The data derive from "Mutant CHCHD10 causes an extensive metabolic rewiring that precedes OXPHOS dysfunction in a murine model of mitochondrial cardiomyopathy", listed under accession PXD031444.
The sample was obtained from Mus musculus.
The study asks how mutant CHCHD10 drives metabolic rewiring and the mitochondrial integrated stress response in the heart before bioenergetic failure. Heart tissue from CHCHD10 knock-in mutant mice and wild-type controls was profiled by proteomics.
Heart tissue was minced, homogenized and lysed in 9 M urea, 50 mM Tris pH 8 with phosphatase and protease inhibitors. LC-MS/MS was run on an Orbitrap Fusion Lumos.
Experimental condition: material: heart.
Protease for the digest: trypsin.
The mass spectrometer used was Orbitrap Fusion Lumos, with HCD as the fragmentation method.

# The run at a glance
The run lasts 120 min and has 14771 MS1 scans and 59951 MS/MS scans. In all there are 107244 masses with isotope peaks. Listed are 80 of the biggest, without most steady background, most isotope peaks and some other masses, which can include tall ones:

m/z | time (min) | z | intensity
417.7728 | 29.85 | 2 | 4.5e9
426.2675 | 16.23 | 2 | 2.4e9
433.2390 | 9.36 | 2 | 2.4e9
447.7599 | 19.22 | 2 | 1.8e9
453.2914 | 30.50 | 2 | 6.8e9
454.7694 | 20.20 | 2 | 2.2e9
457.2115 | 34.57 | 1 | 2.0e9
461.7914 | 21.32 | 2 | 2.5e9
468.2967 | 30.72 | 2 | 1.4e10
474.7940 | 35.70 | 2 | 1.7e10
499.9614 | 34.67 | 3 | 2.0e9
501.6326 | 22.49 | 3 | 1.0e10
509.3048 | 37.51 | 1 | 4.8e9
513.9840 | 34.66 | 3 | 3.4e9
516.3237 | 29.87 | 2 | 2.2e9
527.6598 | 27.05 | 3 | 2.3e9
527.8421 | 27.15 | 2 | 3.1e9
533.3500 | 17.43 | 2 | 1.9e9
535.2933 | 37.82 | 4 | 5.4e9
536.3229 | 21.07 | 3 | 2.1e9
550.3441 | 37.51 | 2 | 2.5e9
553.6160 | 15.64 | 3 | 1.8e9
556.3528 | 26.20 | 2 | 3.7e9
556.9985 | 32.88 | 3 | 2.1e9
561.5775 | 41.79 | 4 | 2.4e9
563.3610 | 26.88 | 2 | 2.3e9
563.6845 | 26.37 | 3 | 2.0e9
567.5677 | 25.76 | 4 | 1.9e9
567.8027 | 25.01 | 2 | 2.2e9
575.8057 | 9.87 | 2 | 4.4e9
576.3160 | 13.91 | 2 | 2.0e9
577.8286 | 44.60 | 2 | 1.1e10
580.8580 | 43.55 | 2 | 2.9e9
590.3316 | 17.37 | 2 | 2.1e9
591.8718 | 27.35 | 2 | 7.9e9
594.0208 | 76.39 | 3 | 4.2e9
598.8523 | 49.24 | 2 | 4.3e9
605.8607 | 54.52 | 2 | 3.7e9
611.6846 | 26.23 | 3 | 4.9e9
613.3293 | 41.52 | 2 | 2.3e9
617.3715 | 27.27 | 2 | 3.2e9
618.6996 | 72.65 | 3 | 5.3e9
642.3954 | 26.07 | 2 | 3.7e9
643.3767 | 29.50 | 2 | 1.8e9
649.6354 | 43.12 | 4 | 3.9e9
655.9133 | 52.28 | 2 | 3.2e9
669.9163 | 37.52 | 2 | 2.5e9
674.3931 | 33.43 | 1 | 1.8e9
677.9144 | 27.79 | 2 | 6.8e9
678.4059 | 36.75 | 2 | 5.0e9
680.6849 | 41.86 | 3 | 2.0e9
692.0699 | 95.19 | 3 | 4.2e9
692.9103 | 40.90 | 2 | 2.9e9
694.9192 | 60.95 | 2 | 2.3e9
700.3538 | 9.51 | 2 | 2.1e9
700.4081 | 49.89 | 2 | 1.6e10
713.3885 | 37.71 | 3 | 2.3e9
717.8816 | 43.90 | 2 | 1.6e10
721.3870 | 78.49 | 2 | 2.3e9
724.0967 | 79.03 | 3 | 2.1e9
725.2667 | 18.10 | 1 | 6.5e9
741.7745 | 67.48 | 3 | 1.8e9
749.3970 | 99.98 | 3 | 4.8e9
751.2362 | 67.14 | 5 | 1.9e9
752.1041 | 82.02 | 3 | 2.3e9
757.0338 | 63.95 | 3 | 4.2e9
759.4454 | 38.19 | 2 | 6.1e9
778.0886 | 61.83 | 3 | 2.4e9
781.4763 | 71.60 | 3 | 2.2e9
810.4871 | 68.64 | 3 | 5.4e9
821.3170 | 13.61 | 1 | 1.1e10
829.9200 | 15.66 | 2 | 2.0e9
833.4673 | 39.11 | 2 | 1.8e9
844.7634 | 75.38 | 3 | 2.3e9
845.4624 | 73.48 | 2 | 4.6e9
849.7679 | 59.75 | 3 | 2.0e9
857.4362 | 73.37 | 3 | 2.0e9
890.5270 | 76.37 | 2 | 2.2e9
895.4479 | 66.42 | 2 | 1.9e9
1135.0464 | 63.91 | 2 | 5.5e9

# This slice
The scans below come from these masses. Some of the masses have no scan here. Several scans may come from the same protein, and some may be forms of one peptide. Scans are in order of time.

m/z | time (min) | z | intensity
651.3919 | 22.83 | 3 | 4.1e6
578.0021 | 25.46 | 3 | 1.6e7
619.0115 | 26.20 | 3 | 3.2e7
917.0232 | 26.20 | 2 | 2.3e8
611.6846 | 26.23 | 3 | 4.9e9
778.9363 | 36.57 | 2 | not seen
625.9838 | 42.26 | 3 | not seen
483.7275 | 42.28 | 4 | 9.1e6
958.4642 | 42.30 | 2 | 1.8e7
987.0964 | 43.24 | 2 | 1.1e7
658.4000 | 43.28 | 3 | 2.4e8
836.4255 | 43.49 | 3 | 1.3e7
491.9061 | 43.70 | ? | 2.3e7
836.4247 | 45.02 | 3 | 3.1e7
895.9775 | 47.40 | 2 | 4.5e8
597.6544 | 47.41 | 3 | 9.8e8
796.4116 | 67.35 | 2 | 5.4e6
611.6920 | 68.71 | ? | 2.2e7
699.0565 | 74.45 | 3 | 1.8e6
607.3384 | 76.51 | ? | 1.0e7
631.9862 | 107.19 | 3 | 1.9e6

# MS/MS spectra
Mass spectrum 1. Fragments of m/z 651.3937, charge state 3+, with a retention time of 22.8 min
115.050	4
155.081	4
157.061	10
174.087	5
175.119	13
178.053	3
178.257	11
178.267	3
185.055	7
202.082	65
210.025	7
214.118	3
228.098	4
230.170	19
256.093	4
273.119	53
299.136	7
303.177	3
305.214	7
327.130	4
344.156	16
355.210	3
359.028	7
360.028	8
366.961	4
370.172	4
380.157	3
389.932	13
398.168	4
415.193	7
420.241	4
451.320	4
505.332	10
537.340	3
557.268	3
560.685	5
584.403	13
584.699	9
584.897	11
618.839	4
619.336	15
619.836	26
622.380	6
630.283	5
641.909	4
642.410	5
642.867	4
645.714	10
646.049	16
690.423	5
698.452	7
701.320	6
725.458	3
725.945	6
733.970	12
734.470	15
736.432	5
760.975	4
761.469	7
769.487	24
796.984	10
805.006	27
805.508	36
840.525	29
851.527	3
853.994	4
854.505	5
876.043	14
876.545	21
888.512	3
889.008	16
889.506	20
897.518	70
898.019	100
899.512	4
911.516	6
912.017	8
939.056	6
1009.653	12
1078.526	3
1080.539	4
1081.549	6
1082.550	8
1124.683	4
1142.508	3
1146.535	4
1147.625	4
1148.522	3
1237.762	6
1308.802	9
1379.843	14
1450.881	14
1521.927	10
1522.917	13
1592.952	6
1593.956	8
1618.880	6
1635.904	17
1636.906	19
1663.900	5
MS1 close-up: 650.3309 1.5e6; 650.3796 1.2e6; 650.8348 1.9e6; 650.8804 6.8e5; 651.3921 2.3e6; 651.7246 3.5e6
Peak identities:
mz,ion
175.119,y1
303.177,y2
641.909,y5²⁺
698.452,y6²⁺
733.970,y7²⁺
769.487,y8²⁺
805.006,y9²⁺
840.525,y10²⁺
560.685,y10³⁺
876.043,y11²⁺
622.380,y12³⁺
202.082,b2
273.119,b3
344.156,b4
415.193,b5
557.268,b7
725.458,y7-NH3²⁺
760.975,y8-NH3²⁺
185.055,b2-NH3
256.093,b3-NH3
327.130,b4-NH3
398.168,b5-NH3
174.087,a2
645.714,precursor-NH3³⁺
214.118,int AAA
305.214,cleaved tag
642.410,y5²⁺+i
646.049,precursor-NH3³⁺+i
734.470,y7²⁺+i
805.508,y9²⁺+i
876.545,y11²⁺+i
Potential peptides:
#1 SNAAAAALDK[TMTpro]K[TMTpro]QR (99%)

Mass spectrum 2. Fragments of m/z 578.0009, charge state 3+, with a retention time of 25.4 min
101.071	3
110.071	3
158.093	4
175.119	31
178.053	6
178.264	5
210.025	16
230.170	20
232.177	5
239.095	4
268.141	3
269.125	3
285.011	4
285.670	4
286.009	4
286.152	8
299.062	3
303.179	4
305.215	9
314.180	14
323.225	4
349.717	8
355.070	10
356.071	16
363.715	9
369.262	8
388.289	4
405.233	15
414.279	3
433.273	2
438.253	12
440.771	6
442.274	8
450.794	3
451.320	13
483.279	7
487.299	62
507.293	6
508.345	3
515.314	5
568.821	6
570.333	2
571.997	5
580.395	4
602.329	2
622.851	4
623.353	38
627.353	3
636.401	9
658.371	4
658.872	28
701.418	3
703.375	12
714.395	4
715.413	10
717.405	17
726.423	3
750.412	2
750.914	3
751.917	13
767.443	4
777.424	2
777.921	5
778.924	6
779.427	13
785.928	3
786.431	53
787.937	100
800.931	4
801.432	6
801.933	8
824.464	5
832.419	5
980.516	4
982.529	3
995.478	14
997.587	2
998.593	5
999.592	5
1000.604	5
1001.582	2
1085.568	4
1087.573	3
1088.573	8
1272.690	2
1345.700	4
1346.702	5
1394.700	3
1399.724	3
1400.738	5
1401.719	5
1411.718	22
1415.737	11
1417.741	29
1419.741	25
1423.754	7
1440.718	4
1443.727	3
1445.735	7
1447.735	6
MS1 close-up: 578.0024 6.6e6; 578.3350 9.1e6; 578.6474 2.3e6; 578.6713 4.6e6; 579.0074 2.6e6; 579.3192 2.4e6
Peak identities:
mz,ion
175.119,y1
303.179,y2
487.299,y4
602.329,y5
703.375,y6
832.419,y7
995.478,y8
369.262,b1²⁺
450.794,b2²⁺
515.314,b3²⁺
623.353,b5²⁺
658.872,b6²⁺
715.413,b7²⁺
158.093,y1-NH3
286.152,y2-NH3
571.997,precursor-H2O³⁺
101.071,imm Q
305.215,cleaved tag
Potential peptides:
#1 [TMTpro]-K[TMTpro]YETDAIQR (99%)

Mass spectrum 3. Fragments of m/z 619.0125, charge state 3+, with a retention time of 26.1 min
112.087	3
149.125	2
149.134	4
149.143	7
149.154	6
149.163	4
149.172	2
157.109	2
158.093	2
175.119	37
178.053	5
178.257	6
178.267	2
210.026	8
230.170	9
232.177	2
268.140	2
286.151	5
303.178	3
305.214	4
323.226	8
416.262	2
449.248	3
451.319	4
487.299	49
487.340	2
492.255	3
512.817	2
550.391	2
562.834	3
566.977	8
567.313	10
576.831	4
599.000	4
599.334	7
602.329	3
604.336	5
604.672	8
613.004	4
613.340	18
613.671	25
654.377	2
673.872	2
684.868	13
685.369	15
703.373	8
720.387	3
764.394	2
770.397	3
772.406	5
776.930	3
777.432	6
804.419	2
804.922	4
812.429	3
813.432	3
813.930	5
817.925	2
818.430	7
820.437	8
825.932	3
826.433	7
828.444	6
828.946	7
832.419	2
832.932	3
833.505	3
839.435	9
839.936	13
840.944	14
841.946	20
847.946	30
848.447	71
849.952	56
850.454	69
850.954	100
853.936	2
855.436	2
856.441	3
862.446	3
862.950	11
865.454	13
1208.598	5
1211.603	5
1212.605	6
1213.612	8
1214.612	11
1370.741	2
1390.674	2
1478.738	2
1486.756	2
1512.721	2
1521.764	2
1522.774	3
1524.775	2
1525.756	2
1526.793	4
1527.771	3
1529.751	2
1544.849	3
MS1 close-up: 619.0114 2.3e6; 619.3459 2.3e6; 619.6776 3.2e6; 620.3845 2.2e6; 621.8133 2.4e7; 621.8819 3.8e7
Against scan 2, the neutral mass is about 123.03 Da heavier. The peaks in common include scan 2's y1, y2, y4, y5 and y6. Moved by the same mass, divided by the ion's charge: that scan's b3²⁺ to 576.831 (b4²⁺ here), b5²⁺ to 684.868 (b6²⁺ here), b6²⁺ to 720.387 (b7²⁺ here), b7²⁺ to 776.930 (b8²⁺ here).
Peak identities:
mz,ion
175.119,y1
303.178,y2
416.262,y3
487.299,y4
602.329,y5
703.373,y6
576.831,b4²⁺
684.868,b6²⁺
720.387,b7²⁺
776.930,b8²⁺
157.109,y1-H2O
158.093,y1-NH3
286.151,y2-NH3
685.369,y6-H2O
613.004,precursor-H2O³⁺
613.340,precursor-NH3³⁺
848.447,int K[TMTpro]YE[Cation:Na]T
112.087,imm R-NH3
305.214,cleaved tag
613.671,precursor-NH3³⁺+i
777.432,b8²⁺+i
Potential peptides:
#1 [TMTpro]-TK[TMTpro]YETDAIQR plus a sodium ion in place of a proton (+21.982 Da), site not determined (90%)

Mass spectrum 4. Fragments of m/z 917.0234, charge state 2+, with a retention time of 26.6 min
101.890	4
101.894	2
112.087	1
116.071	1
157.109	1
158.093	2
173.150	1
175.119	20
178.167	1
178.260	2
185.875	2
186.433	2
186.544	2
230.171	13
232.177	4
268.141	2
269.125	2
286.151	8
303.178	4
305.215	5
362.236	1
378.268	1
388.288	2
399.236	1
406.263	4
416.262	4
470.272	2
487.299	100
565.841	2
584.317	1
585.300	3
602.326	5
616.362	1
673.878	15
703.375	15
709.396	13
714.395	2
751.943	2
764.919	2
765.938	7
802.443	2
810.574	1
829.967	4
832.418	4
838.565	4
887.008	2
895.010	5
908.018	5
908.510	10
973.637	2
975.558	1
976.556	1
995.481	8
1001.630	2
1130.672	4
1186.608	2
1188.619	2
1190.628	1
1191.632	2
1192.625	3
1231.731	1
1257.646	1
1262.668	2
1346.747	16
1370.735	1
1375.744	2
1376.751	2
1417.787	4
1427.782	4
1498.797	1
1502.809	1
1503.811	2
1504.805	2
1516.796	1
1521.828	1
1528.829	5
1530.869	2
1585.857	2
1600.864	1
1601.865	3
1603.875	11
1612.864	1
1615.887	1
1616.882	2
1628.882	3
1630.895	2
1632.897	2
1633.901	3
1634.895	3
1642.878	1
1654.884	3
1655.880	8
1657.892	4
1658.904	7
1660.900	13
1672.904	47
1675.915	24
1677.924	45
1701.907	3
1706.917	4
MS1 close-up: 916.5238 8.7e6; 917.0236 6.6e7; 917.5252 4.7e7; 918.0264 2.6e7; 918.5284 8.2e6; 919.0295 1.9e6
Against scan 3, the neutral mass is about 21.98 Da lighter. The peaks in common include that scan's y1, y2, y3, y4, y5 and y6. Shifted by that mass, divided by the ion's charge: that scan's b6²⁺ to 673.878, b7²⁺ to 709.396, b8²⁺ to 765.938.
Peak identities:
mz,ion
175.119,y1
303.178,y2
416.262,y3
487.299,y4
602.326,y5
703.375,y6
832.418,y7
995.481,y8
1427.782,y9
714.395,y9²⁺
406.263,b1
838.565,b2
1001.630,b3
1130.672,b4
616.362,b5²⁺
1346.747,b6
673.878,b6²⁺
1417.787,b7
709.396,b7²⁺
1530.869,b8
765.938,b8²⁺
829.967,b9²⁺
157.109,y1-H2O
158.093,y1-NH3
286.151,y2-NH3
399.236,y3-NH3
470.272,y4-NH3
584.317,y5-H2O
585.300,y5-NH3
378.268,a1
810.574,a2
973.637,a3
908.018,precursor-H2O²⁺
908.510,precursor-NH3²⁺
112.087,imm R-NH3
305.215,cleaved tag
Potential peptides:
#1 [TMTpro]-TK[TMTpro]YETDAIQR (99%)

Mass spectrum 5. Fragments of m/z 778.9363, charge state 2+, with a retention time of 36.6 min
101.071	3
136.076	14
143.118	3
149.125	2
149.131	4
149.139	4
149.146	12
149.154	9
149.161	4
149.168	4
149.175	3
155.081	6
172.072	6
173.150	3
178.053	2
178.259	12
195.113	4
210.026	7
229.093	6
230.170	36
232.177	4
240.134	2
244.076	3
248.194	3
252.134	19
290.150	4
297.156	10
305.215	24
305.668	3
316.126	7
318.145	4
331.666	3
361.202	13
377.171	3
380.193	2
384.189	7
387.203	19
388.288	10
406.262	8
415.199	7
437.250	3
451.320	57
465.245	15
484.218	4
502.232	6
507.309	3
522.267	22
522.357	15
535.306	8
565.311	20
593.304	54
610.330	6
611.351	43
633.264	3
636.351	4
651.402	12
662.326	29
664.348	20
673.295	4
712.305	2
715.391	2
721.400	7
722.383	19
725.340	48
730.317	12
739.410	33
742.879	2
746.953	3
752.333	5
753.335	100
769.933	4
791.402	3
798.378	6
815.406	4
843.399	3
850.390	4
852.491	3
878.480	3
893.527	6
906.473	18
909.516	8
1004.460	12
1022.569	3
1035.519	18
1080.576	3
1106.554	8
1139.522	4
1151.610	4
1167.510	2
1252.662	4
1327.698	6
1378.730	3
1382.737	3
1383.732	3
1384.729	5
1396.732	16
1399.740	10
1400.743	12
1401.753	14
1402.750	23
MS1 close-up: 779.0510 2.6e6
Peak identities:
mz,ion
451.320,y1
522.357,y2
651.402,y3
893.527,y5
1022.569,y6
1151.610,y7
406.262,b1
535.306,b2
664.348,b3
906.473,b5
1035.519,b6
1106.554,b7
507.309,a2
636.351,a3
878.480,a5
769.933,precursor-H2O²⁺
305.215,cleaved tag
Potential peptides:
#1 [TMTpro]-TEELEEAK[TMTpro] (99%)
Probable co-eluting peptide: [TMTpro]-C[Carbamidomethyl]GAC[Carbamidomethyl]PPGYSGNGIQC[Carbamidomethyl]K[TMTpro] (3+), giving b2 522.267, b3 593.304, y2 611.351, y3 739.410, b4 753.335, b5 850.390, y4 852.491, y5 909.516, b7 1004.460, y7 1080.576

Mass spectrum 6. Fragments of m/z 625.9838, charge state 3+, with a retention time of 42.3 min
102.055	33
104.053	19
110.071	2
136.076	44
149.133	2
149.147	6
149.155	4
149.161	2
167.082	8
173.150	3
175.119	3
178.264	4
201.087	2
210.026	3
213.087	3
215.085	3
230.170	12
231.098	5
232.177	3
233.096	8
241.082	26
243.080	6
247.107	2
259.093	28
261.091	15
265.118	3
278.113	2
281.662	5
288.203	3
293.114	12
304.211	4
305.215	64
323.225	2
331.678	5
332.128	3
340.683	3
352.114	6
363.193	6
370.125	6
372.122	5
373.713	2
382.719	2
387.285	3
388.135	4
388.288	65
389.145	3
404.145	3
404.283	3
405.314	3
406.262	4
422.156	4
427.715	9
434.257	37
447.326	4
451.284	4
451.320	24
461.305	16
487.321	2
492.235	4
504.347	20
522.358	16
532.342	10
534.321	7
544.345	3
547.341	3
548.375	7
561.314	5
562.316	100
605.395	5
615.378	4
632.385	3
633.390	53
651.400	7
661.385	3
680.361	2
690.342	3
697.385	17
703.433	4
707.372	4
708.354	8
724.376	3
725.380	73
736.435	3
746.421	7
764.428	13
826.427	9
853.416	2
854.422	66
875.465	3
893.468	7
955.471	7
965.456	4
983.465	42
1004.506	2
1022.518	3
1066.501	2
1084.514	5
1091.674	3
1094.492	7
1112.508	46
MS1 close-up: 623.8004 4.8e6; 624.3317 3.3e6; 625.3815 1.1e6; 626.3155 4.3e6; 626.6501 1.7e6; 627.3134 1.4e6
Peak identities:
mz,ion
451.320,y1
522.358,y2
633.390,y3
764.428,y4
382.719,y4²⁺
893.468,y5
1022.518,y6
434.257,b1
562.316,b2
725.380,b3
854.422,b4
983.465,b5
1112.508,b6
504.347,y2-H2O
615.378,y3-H2O
746.421,y4-H2O
373.713,y4-H2O²⁺
875.465,y5-H2O
1004.506,y6-H2O
707.372,b3-H2O
708.354,b3-NH3
965.456,b5-H2O
1094.492,b6-H2O
406.262,a1
534.321,a2
697.385,a3
826.427,a4
955.471,a5
1084.514,a6
215.085,int ME[Dehydrated]-CO
231.098,int EE-CO
233.096,int EM-CO
241.082,int EE-H2O
243.080,int ME[Dehydrated]
259.093,int EE
261.091,int EM
265.118,int YE-CO
293.114,int YE
370.125,int EEE-H2O
372.122,int EME[Dehydrated]
388.135,int EEE
404.145,int YEE-H2O
422.156,int YEE
102.055,imm E
104.053,imm M
136.076,imm Y
305.215,cleaved tag
Potential peptides:
#1 [TMTpro]-EQYEEEME[Dehydrated]AK[TMTpro] (85%)

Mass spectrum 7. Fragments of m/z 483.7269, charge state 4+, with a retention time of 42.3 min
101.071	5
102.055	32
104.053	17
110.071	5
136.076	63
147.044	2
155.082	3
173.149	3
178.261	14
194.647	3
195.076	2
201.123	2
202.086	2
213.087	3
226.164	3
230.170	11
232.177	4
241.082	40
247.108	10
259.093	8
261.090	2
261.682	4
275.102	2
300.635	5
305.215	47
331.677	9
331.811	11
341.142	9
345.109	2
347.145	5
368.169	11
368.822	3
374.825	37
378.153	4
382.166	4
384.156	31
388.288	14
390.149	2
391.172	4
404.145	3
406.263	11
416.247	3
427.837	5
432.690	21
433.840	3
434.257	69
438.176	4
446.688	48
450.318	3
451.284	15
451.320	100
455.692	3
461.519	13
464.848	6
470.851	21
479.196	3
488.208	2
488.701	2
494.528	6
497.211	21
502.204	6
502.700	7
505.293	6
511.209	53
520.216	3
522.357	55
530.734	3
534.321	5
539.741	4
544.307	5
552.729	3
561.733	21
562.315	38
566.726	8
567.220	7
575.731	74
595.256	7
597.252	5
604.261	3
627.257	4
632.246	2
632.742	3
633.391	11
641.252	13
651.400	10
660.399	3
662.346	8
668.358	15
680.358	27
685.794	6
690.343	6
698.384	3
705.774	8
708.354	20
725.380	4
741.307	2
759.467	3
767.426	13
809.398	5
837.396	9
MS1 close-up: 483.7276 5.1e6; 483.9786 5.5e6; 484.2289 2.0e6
Against scan 6, the neutral mass is about 55.95 Da heavier. Recurring here: that scan's b1, b2, b3, y1 and y2.
Peak identities:
mz,ion
451.320,y1
226.164,y1²⁺
522.357,y2
261.682,y2²⁺
651.400,y3
604.261,y7²⁺
685.794,y8²⁺
434.257,b1
562.315,b2
725.380,b3
633.391,y3-H2O
595.256,y7-H2O²⁺
741.307,y9-NH3²⁺
544.307,b2-H2O
708.354,b3-NH3
406.263,a1
534.321,a2
101.071,imm Q
102.055,imm E
104.053,imm M
136.076,imm Y
305.215,cleaved tag
Potential peptides:
#1 [TMTpro]-EQYEEEMEAK[TMTpro] with a calcium ion in place of two protons (+37.947 Da); the site is not settled (90%)

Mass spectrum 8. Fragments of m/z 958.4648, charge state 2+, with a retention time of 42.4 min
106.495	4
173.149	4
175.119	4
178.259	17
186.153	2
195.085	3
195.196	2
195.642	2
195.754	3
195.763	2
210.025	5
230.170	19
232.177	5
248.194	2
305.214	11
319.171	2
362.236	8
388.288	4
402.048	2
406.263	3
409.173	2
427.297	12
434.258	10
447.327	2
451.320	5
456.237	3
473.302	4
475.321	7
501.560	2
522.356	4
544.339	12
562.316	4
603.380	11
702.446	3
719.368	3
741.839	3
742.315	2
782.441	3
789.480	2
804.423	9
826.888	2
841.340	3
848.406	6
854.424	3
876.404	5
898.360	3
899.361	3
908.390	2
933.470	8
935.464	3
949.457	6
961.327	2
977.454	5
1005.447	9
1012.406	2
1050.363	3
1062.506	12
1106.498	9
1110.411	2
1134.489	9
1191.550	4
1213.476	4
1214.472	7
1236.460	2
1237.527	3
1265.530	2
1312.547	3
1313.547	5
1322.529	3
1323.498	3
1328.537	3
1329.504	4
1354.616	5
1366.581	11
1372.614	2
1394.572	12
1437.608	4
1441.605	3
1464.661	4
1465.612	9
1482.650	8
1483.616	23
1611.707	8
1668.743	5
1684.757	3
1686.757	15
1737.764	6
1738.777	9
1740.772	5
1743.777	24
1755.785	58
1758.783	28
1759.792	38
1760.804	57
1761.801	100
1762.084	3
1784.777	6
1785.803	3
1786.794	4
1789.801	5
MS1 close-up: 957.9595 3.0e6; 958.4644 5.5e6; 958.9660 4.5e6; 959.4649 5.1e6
Peak identities:
mz,ion
451.320,y1
522.356,y2
782.441,y4
933.470,y5
1062.506,y6
1191.550,y7
1354.616,y8
741.839,y9²⁺
434.258,b1
562.316,b2
854.424,b4
1134.489,b6
1265.530,b7
1394.572,b8
1465.612,b9
1464.661,y9-H2O
406.263,a1
1106.498,a6
1237.527,a7
1366.581,a8
1437.608,a9
949.457,precursor-H2O²⁺
305.214,cleaved tag
Potential peptides:
#1 [TMTpro]-EQYEEEMEAK[TMTpro] + a sodium ion in place of a proton (+21.982 Da) (site open) (40%)

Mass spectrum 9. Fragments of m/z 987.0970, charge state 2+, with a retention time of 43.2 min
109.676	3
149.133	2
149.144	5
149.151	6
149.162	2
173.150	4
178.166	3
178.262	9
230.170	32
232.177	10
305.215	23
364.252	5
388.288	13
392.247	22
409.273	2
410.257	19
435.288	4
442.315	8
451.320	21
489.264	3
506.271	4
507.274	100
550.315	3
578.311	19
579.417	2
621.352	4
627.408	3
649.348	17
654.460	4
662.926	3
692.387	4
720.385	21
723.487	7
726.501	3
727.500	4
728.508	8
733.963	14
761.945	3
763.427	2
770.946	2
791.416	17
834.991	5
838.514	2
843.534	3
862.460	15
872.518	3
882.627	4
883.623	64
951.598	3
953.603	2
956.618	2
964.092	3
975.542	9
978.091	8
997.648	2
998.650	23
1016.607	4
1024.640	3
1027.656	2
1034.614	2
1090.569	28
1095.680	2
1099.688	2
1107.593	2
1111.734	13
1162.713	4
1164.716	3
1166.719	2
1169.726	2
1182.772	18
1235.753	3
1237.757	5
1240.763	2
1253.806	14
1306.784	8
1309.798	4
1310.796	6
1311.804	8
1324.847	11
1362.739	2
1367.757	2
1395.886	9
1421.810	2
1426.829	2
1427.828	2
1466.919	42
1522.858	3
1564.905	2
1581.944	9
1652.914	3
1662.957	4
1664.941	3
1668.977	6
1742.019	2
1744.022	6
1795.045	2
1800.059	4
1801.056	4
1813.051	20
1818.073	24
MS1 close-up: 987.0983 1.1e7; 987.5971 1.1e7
Peak identities:
mz,ion
451.320,y1
883.623,y2
998.650,y3
1111.734,y4
1182.772,y5
1253.806,y6
627.408,y6²⁺
1324.847,y7
662.926,y7²⁺
1395.886,y8
1466.919,y9
733.963,y9²⁺
1581.944,y10
392.247,b1
507.274,b2
578.311,b3
649.348,b4
720.385,b5
791.416,b6
862.460,b7
975.542,b8
1090.569,b9
761.945,b10²⁺
489.264,b2-H2O
364.252,a1
550.315,a3
621.352,a4
692.387,a5
763.427,a6
978.091,precursor-H2O²⁺
305.215,cleaved tag
Potential peptides:
#1 [TMTpro]-SN[Deamidated]AAAAALDK[TMTpro]K[TMTpro] (99%)

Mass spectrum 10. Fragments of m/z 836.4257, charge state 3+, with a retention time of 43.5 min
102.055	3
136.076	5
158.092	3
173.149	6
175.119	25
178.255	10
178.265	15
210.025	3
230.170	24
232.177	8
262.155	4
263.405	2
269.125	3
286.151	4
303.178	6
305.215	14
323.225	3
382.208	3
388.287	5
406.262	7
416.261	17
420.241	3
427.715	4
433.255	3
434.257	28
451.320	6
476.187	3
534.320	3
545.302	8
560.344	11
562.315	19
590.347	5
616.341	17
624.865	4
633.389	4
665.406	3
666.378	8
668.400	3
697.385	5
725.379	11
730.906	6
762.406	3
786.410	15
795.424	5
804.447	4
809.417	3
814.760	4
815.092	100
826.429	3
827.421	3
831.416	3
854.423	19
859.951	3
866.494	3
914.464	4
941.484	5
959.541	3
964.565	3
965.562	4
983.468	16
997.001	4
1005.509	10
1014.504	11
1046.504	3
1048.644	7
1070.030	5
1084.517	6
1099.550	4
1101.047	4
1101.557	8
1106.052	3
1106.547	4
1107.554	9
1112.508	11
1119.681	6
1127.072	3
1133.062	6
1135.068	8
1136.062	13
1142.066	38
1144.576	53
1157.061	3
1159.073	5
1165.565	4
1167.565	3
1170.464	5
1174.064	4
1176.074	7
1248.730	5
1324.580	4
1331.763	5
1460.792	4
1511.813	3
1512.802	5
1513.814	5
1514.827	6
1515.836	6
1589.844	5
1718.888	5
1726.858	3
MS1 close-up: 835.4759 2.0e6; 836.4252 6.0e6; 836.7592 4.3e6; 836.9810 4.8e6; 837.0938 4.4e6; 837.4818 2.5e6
Against scan 7, this peptide measures about 575.38 Da heavier. Shared peaks include scan 7's b1, b2 and b3.
Peak identities:
mz,ion
175.119,y1
303.178,y2
416.261,y3
545.302,y4
616.341,y5
1048.644,y6
1119.681,y7
560.344,y7²⁺
1248.730,y8
624.865,y8²⁺
827.421,y11²⁺
434.257,b1
562.315,b2
725.379,b3
854.423,b4
983.468,b5
1112.508,b6
1046.504,b12²⁺
158.092,y1-NH3
286.151,y2-NH3
1331.763,y9-CH4SO
1589.844,y11-CH4SO
795.424,y11-CH4SO²⁺
1718.888,y12-CH4SO
1324.580,b8-CH4SO
406.262,a1
534.320,a2
697.385,a3
826.429,a4
1084.517,a6
815.092,precursor-CH4SO³⁺
633.389,int EAK[TMTpro]
102.055,imm E
136.076,imm Y
305.215,cleaved tag
Potential peptides:
#1 [TMTpro]-EQYEEEM[Oxidation]EAK[TMTpro]AELQR (99%)

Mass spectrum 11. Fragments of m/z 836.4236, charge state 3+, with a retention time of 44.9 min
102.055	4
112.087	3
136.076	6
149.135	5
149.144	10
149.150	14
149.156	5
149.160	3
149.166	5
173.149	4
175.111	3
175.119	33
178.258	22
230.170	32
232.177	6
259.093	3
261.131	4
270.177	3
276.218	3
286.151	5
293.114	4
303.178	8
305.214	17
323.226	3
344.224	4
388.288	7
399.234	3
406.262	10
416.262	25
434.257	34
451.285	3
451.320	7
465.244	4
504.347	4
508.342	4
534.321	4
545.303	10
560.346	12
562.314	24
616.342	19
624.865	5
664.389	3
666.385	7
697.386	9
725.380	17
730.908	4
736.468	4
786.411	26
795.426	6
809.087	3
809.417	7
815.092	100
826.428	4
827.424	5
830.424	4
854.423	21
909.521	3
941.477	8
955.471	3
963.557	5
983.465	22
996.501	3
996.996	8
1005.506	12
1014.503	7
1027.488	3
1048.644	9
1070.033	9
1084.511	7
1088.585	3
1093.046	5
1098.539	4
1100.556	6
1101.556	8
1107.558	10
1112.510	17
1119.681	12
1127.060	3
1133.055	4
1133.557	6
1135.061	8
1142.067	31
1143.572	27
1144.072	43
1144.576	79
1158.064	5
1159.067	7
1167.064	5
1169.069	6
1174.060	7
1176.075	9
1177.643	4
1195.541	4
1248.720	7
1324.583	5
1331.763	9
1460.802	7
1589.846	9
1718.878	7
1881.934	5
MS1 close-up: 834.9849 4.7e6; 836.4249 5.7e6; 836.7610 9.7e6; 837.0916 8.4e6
Same precursor as scan 10. Recurring here: scan 10's y4, y5, y6, y7, y7²⁺, y8, y8²⁺ and y11²⁺.
Peak identities:
mz,ion
175.119,y1
303.178,y2
416.262,y3
545.303,y4
616.342,y5
1048.644,y6
1119.681,y7
560.346,y7²⁺
1248.720,y8
624.865,y8²⁺
827.424,y11²⁺
434.257,b1
562.314,b2
725.380,b3
854.423,b4
983.465,b5
1112.510,b6
286.151,y2-NH3
399.234,y3-NH3
1331.763,y9-CH4SO
1460.802,y10-CH4SO
1589.846,y11-CH4SO
795.426,y11-CH4SO²⁺
1718.878,y12-CH4SO
1195.541,b7-CH4SO
1324.583,b8-CH4SO
1158.064,b14-H2O²⁺
406.262,a1
534.321,a2
697.386,a3
826.428,a4
955.471,a5
1084.511,a6
815.092,precursor-CH4SO³⁺
830.424,precursor-H2O³⁺
102.055,imm E
112.087,imm R-NH3
136.076,imm Y
305.214,cleaved tag
Potential peptides:
#1 [TMTpro]-EQYEEEM[Oxidation]EAK[TMTpro]AELQR (99%)

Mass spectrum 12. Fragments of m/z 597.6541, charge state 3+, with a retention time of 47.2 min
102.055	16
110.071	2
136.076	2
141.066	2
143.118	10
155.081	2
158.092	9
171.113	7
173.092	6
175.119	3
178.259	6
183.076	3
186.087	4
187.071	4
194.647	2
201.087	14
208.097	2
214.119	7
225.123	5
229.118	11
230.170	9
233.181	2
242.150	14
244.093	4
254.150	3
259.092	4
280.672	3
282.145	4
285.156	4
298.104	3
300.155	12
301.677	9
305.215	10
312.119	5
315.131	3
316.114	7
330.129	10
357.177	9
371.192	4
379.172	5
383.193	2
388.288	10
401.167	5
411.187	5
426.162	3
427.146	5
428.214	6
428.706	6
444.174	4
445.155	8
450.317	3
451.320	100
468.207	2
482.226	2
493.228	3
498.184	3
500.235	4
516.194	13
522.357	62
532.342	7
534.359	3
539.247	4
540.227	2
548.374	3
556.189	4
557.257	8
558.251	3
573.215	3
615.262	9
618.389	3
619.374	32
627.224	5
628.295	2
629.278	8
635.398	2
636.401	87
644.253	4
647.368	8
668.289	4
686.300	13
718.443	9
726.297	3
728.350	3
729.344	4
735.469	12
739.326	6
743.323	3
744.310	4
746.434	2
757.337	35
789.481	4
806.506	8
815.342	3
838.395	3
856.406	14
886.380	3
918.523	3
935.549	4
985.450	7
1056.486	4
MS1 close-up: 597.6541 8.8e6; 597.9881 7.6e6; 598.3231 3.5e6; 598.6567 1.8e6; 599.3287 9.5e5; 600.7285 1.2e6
Peak identities:
mz,ion
451.320,y1
522.357,y2
636.401,y3
735.469,y4
806.506,y5
935.549,y6
242.150,b2
357.177,b3
428.214,b4
557.257,b5
686.300,b6
757.337,b7
856.406,b8
985.450,b9
1056.486,b10
618.389,y3-H2O
619.374,y3-NH3
718.443,y4-NH3
789.481,y5-NH3
918.523,y6-NH3
225.123,b2-NH3
411.187,b4-NH3
539.247,b5-H2O
540.227,b5-NH3
668.289,b6-H2O
739.326,b7-H2O
838.395,b8-H2O
729.344,a7
143.118,int AV-CO
158.092,int NA-CO
171.113,int AV
173.092,int AE-CO
183.076,int AE-H2O
186.087,int NA
187.071,int DA
201.087,int AE
214.119,int VN
229.118,int VE
244.093,int QD
259.092,int EE
282.145,int EAV-H2O
285.156,int AVN
298.104,int DAE-H2O
300.155,int EAV
312.119,int AEE-H2O
315.131,int QDA
316.114,int DAE
330.129,int AEE
371.192,int AVEA
401.167,int AEEA
444.174,int QDAE
445.155,int DAEE
102.055,imm E
305.215,cleaved tag
Potential peptides:
#1 LQDAEEAVEAVNAK[TMTpro] (99%)

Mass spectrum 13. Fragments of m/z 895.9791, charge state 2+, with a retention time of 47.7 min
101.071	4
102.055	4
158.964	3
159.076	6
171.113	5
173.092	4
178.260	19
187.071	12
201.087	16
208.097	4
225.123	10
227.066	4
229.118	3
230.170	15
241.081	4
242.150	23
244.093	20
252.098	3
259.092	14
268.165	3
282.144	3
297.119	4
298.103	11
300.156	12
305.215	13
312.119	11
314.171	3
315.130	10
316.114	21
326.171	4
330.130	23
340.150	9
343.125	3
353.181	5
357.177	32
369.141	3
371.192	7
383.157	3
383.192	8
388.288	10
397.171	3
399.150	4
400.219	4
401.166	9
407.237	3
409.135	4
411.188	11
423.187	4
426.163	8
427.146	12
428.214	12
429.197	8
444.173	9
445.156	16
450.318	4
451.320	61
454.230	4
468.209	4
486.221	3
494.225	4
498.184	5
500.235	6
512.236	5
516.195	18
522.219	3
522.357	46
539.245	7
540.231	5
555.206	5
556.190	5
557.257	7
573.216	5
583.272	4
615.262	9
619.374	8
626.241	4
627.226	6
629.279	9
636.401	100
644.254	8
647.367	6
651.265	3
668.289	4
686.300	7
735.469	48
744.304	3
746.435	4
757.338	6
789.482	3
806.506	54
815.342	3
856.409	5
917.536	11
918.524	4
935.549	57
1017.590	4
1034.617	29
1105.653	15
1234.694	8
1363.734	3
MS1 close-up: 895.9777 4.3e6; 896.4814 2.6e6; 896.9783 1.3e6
The same neutral mass as scan 12, in a different charge state. Shared peaks include that scan's b7, b8, y1, y2, y3, y4, y5 and y6.
Peak identities:
mz,ion
451.320,y1
522.357,y2
636.401,y3
735.469,y4
806.506,y5
935.549,y6
1034.617,y7
1105.653,y8
1234.694,y9
1363.734,y10
242.150,b2
357.177,b3
428.214,b4
557.257,b5
686.300,b6
757.338,b7
856.409,b8
619.374,y3-NH3
789.482,y5-NH3
917.536,y6-H2O
918.524,y6-NH3
1017.590,y7-NH3
225.123,b2-NH3
340.150,b3-NH3
411.188,b4-NH3
539.245,b5-H2O
540.231,b5-NH3
668.289,b6-H2O
400.219,a4
159.076,int DA-CO
171.113,int AV
173.092,int AE-CO
187.071,int DA
201.087,int AE
229.118,int VE
241.081,int EE-H2O
244.093,int QD
259.092,int EE
282.144,int EAV-H2O
298.103,int DAE-H2O
300.156,int EAV
312.119,int AEE-H2O
315.130,int QDA
316.114,int DAE
330.130,int AEE
371.192,int AVEA
401.166,int AEEA
429.197,int EEAV
444.173,int QDAE
445.156,int DAEE
101.071,imm Q
102.055,imm E
305.215,cleaved tag
Potential peptides:
#1 LQDAEEAVEAVNAK[TMTpro] (99%)

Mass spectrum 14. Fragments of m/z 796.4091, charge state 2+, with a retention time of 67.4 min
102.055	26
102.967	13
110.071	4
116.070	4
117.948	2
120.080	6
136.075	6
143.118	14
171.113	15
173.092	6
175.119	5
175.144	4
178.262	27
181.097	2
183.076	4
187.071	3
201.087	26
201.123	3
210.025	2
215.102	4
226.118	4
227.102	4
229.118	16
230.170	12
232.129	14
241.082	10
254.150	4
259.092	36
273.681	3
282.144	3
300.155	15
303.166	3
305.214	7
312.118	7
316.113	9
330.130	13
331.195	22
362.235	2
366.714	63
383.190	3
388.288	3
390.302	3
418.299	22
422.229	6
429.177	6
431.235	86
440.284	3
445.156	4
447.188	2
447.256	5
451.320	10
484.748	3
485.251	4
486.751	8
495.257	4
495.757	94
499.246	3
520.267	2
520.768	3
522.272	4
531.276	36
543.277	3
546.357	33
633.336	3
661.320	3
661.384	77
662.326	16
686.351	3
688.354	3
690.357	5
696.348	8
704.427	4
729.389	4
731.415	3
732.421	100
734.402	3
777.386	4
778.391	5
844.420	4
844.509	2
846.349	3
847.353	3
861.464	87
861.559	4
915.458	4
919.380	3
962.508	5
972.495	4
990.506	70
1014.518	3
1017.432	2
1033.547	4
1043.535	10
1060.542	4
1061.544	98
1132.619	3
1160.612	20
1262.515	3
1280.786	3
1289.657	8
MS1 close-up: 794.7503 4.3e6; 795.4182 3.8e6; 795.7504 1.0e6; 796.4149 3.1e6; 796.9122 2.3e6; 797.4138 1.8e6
Peak identities:
mz,ion
232.129,y2
303.166,y3
531.276,y5
418.299,b1
546.357,b2
661.384,b3
732.421,b4
861.464,b5
990.506,b6
1061.544,b7
1160.612,b8
1289.657,b9
215.102,y2-NH3
972.495,b6-H2O
1043.535,b7-H2O
390.302,a1
704.427,a4
962.508,a6
1033.547,a7
1132.619,a8
143.118,int AV-CO
171.113,int AV
173.092,int AE-CO
183.076,int AE-H2O
187.071,int DA
201.087,int AE
201.123,int VE-CO
229.118,int VE
241.082,int EE-H2O
259.092,int EE
282.144,int EAV-H2O
300.155,int EAV
312.118,int AEE-H2O
316.113,int DAE
330.130,int AEE
445.156,int DAEE
102.055,imm E
305.214,cleaved tag
Potential peptides:
#1 [TMTpro]-LQDAEEAVEAVN (99%)

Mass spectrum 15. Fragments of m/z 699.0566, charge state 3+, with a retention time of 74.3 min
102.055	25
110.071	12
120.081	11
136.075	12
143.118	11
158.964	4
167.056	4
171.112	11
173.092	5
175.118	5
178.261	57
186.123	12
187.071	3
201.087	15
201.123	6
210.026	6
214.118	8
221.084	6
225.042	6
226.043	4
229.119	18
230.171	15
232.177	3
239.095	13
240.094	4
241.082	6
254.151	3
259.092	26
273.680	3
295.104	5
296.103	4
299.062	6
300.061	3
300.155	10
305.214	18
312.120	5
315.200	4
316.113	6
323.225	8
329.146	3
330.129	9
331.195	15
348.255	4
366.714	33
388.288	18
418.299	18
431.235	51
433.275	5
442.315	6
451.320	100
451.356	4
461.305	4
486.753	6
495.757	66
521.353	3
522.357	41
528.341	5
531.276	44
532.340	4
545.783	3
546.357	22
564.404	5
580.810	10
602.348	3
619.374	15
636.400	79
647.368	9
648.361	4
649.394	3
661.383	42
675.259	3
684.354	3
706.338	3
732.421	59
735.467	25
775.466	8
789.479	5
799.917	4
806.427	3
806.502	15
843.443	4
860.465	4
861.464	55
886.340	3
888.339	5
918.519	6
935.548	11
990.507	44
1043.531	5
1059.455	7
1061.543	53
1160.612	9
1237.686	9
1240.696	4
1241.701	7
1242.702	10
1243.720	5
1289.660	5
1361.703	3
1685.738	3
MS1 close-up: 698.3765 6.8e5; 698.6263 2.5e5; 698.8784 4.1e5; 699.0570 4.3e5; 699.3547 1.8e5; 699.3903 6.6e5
Compared with scan 13, this peptide measures about 304.20 Da heavier. The peaks in common include that scan's y1, y2, y3, y4, y5 and y6. Moved by the same mass: that scan's b2 to 546.357, b3 to 661.383, b4 to 732.421, b5 to 861.464, b6 to 990.507.
Peak identities:
mz,ion
451.320,y1
522.357,y2
636.400,y3
735.467,y4
806.502,y5
935.548,y6
418.299,b1
546.357,b2
661.383,b3
732.421,b4
861.464,b5
990.507,b6
1061.543,b7
1160.612,b8
1289.660,b9
619.374,y3-NH3
789.479,y5-NH3
918.519,y6-NH3
528.341,b2-H2O
1043.531,b7-H2O
143.118,int AV-CO
171.112,int AV
173.092,int AE-CO
186.123,int VN-CO
187.071,int DA
201.087,int AE
201.123,int VE-CO
214.118,int VN
229.119,int VE
241.082,int EE-H2O
259.092,int EE
300.155,int EAV
312.120,int AEE-H2O
316.113,int DAE
330.129,int AEE
102.055,imm E
305.214,cleaved tag
Potential peptides:
#1 [TMTpro]-LQDAEEAVEAVNAK[TMTpro] (99%)

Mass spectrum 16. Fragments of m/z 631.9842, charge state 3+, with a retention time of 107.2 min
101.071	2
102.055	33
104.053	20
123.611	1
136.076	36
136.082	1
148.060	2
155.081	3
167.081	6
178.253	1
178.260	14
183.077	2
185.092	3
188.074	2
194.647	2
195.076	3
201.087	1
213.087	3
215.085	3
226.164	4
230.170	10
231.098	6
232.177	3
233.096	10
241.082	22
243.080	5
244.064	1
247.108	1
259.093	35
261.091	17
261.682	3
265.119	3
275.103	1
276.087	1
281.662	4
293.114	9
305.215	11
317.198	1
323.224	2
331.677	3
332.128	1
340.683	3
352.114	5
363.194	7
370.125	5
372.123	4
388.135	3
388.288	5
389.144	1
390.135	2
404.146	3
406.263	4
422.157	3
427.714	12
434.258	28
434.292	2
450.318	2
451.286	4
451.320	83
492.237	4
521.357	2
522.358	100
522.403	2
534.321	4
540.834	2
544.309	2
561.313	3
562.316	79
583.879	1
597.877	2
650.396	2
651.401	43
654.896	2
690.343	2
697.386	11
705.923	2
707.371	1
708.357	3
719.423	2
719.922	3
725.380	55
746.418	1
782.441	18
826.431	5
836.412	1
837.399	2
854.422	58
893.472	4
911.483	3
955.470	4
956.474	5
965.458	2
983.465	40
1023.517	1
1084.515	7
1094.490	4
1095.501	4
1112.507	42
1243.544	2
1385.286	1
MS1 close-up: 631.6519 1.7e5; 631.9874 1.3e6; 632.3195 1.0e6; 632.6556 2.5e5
Against scan 6, this peptide measures about 18.00 Da heavier. Shared peaks include that scan's b1, b2, b3, b4, b5, b6, y1 and y2. Shifted by that mass: scan 6's y3 to 651.401, y4 to 782.441, y5 to 911.483.
Peak identities:
mz,ion
451.320,y1
226.164,y1²⁺
522.358,y2
261.682,y2²⁺
651.401,y3
782.441,y4
911.483,y5
434.258,b1
562.316,b2
725.380,b3
854.422,b4
983.465,b5
1112.507,b6
1243.544,b7
434.292,y1-NH3
317.198,y3-H2O²⁺
893.472,y5-H2O
544.309,b2-H2O
707.371,b3-H2O
708.357,b3-NH3
836.412,b4-H2O
837.399,b4-NH3
965.458,b5-H2O
1094.490,b6-H2O
406.263,a1
534.321,a2
697.386,a3
826.431,a4
955.470,a5
1084.515,a6
183.077,int EA-H2O
201.087,int EA
231.098,int EE-CO
233.096,int EM-CO
241.082,int EE-H2O
243.080,int EM-H2O
259.093,int EE
261.091,int EM
265.119,int YE-CO
275.103,int YE-H2O
293.114,int YE
332.128,int MEA
370.125,int EEE-H2O
372.123,int EEM-H2O
388.135,int EEE
390.135,int EEM
404.146,int YEE-H2O
422.157,int YEE
101.071,imm Q
102.055,imm E
104.053,imm M
136.076,imm Y
305.215,cleaved tag
956.474,a5+i
1095.501,b6-H2O+i
Potential peptides:
#1 [TMTpro]-EQYEEEMEAK[TMTpro] (99%)

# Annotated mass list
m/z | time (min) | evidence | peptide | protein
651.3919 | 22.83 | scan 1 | SNAAAAALDK[TMTpro]K[TMTpro]QR | Myh6 (or a close relative)
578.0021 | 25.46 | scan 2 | [TMTpro]-K[TMTpro]YETDAIQR | Myh6 (or a close relative)
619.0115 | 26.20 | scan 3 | [TMTpro]-TK[TMTpro]YETDAIQR with a sodium ion in place of a proton (+21.982 Da); the site is not settled | Myh6 (or a close relative)
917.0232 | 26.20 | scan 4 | [TMTpro]-TK[TMTpro]YETDAIQR | Myh6 (or a close relative)
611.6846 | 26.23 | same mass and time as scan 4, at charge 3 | [TMTpro]-TK[TMTpro]YETDAIQR | Myh6 (or a close relative)
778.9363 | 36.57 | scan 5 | [TMTpro]-TEELEEAK[TMTpro] | Myh6 (or a close relative)
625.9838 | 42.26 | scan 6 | [TMTpro]-EQYEEEME[Dehydrated]AK[TMTpro] | Myh6
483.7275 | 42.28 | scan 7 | [TMTpro]-EQYEEEMEAK[TMTpro] and a calcium ion in place of two protons (+37.947 Da), position not fixed by the fragments | Myh6
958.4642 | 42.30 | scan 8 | [TMTpro]-EQYEEEMEAK[TMTpro] + a sodium ion in place of a proton (+21.982 Da) (site open) (only a guess) | Myh6, if the peptide is right
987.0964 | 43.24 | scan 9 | [TMTpro]-SN[Deamidated]AAAAALDK[TMTpro]K[TMTpro] | Myh6 (or a close relative)
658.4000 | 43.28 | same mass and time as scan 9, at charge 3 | [TMTpro]-SN[Deamidated]AAAAALDK[TMTpro]K[TMTpro] | Myh6 (or a close relative)
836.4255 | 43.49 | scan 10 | [TMTpro]-EQYEEEM[Oxidation]EAK[TMTpro]AELQR | Myh6
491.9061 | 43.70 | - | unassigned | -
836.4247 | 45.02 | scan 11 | [TMTpro]-EQYEEEM[Oxidation]EAK[TMTpro]AELQR | Myh6
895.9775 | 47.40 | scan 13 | LQDAEEAVEAVNAK[TMTpro] | Myh6 (or a close relative)
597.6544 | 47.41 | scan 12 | LQDAEEAVEAVNAK[TMTpro] | Myh6 (or a close relative)
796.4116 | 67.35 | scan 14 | [TMTpro]-LQDAEEAVEAVN | Myh6 (or a close relative)
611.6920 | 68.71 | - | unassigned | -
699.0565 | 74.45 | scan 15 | [TMTpro]-LQDAEEAVEAVNAK[TMTpro] | Myh6 (or a close relative)
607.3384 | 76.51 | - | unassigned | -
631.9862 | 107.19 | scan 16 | [TMTpro]-EQYEEEMEAK[TMTpro] | Myh6

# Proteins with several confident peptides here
- Scans 1, 2, 3, 4, 5, 6, 7, 9, 10, 11, 12, 13, 14, 15 and 16: 9 peptides of Myosin-6 (Myh6, Q02566). These scans cover residues 1347-1361, 1375-1392, 1399-1412 and 1437-1449 of its 1938 residues. 7 of the peptides could also come from a close relative. Scan 8 may belong here too.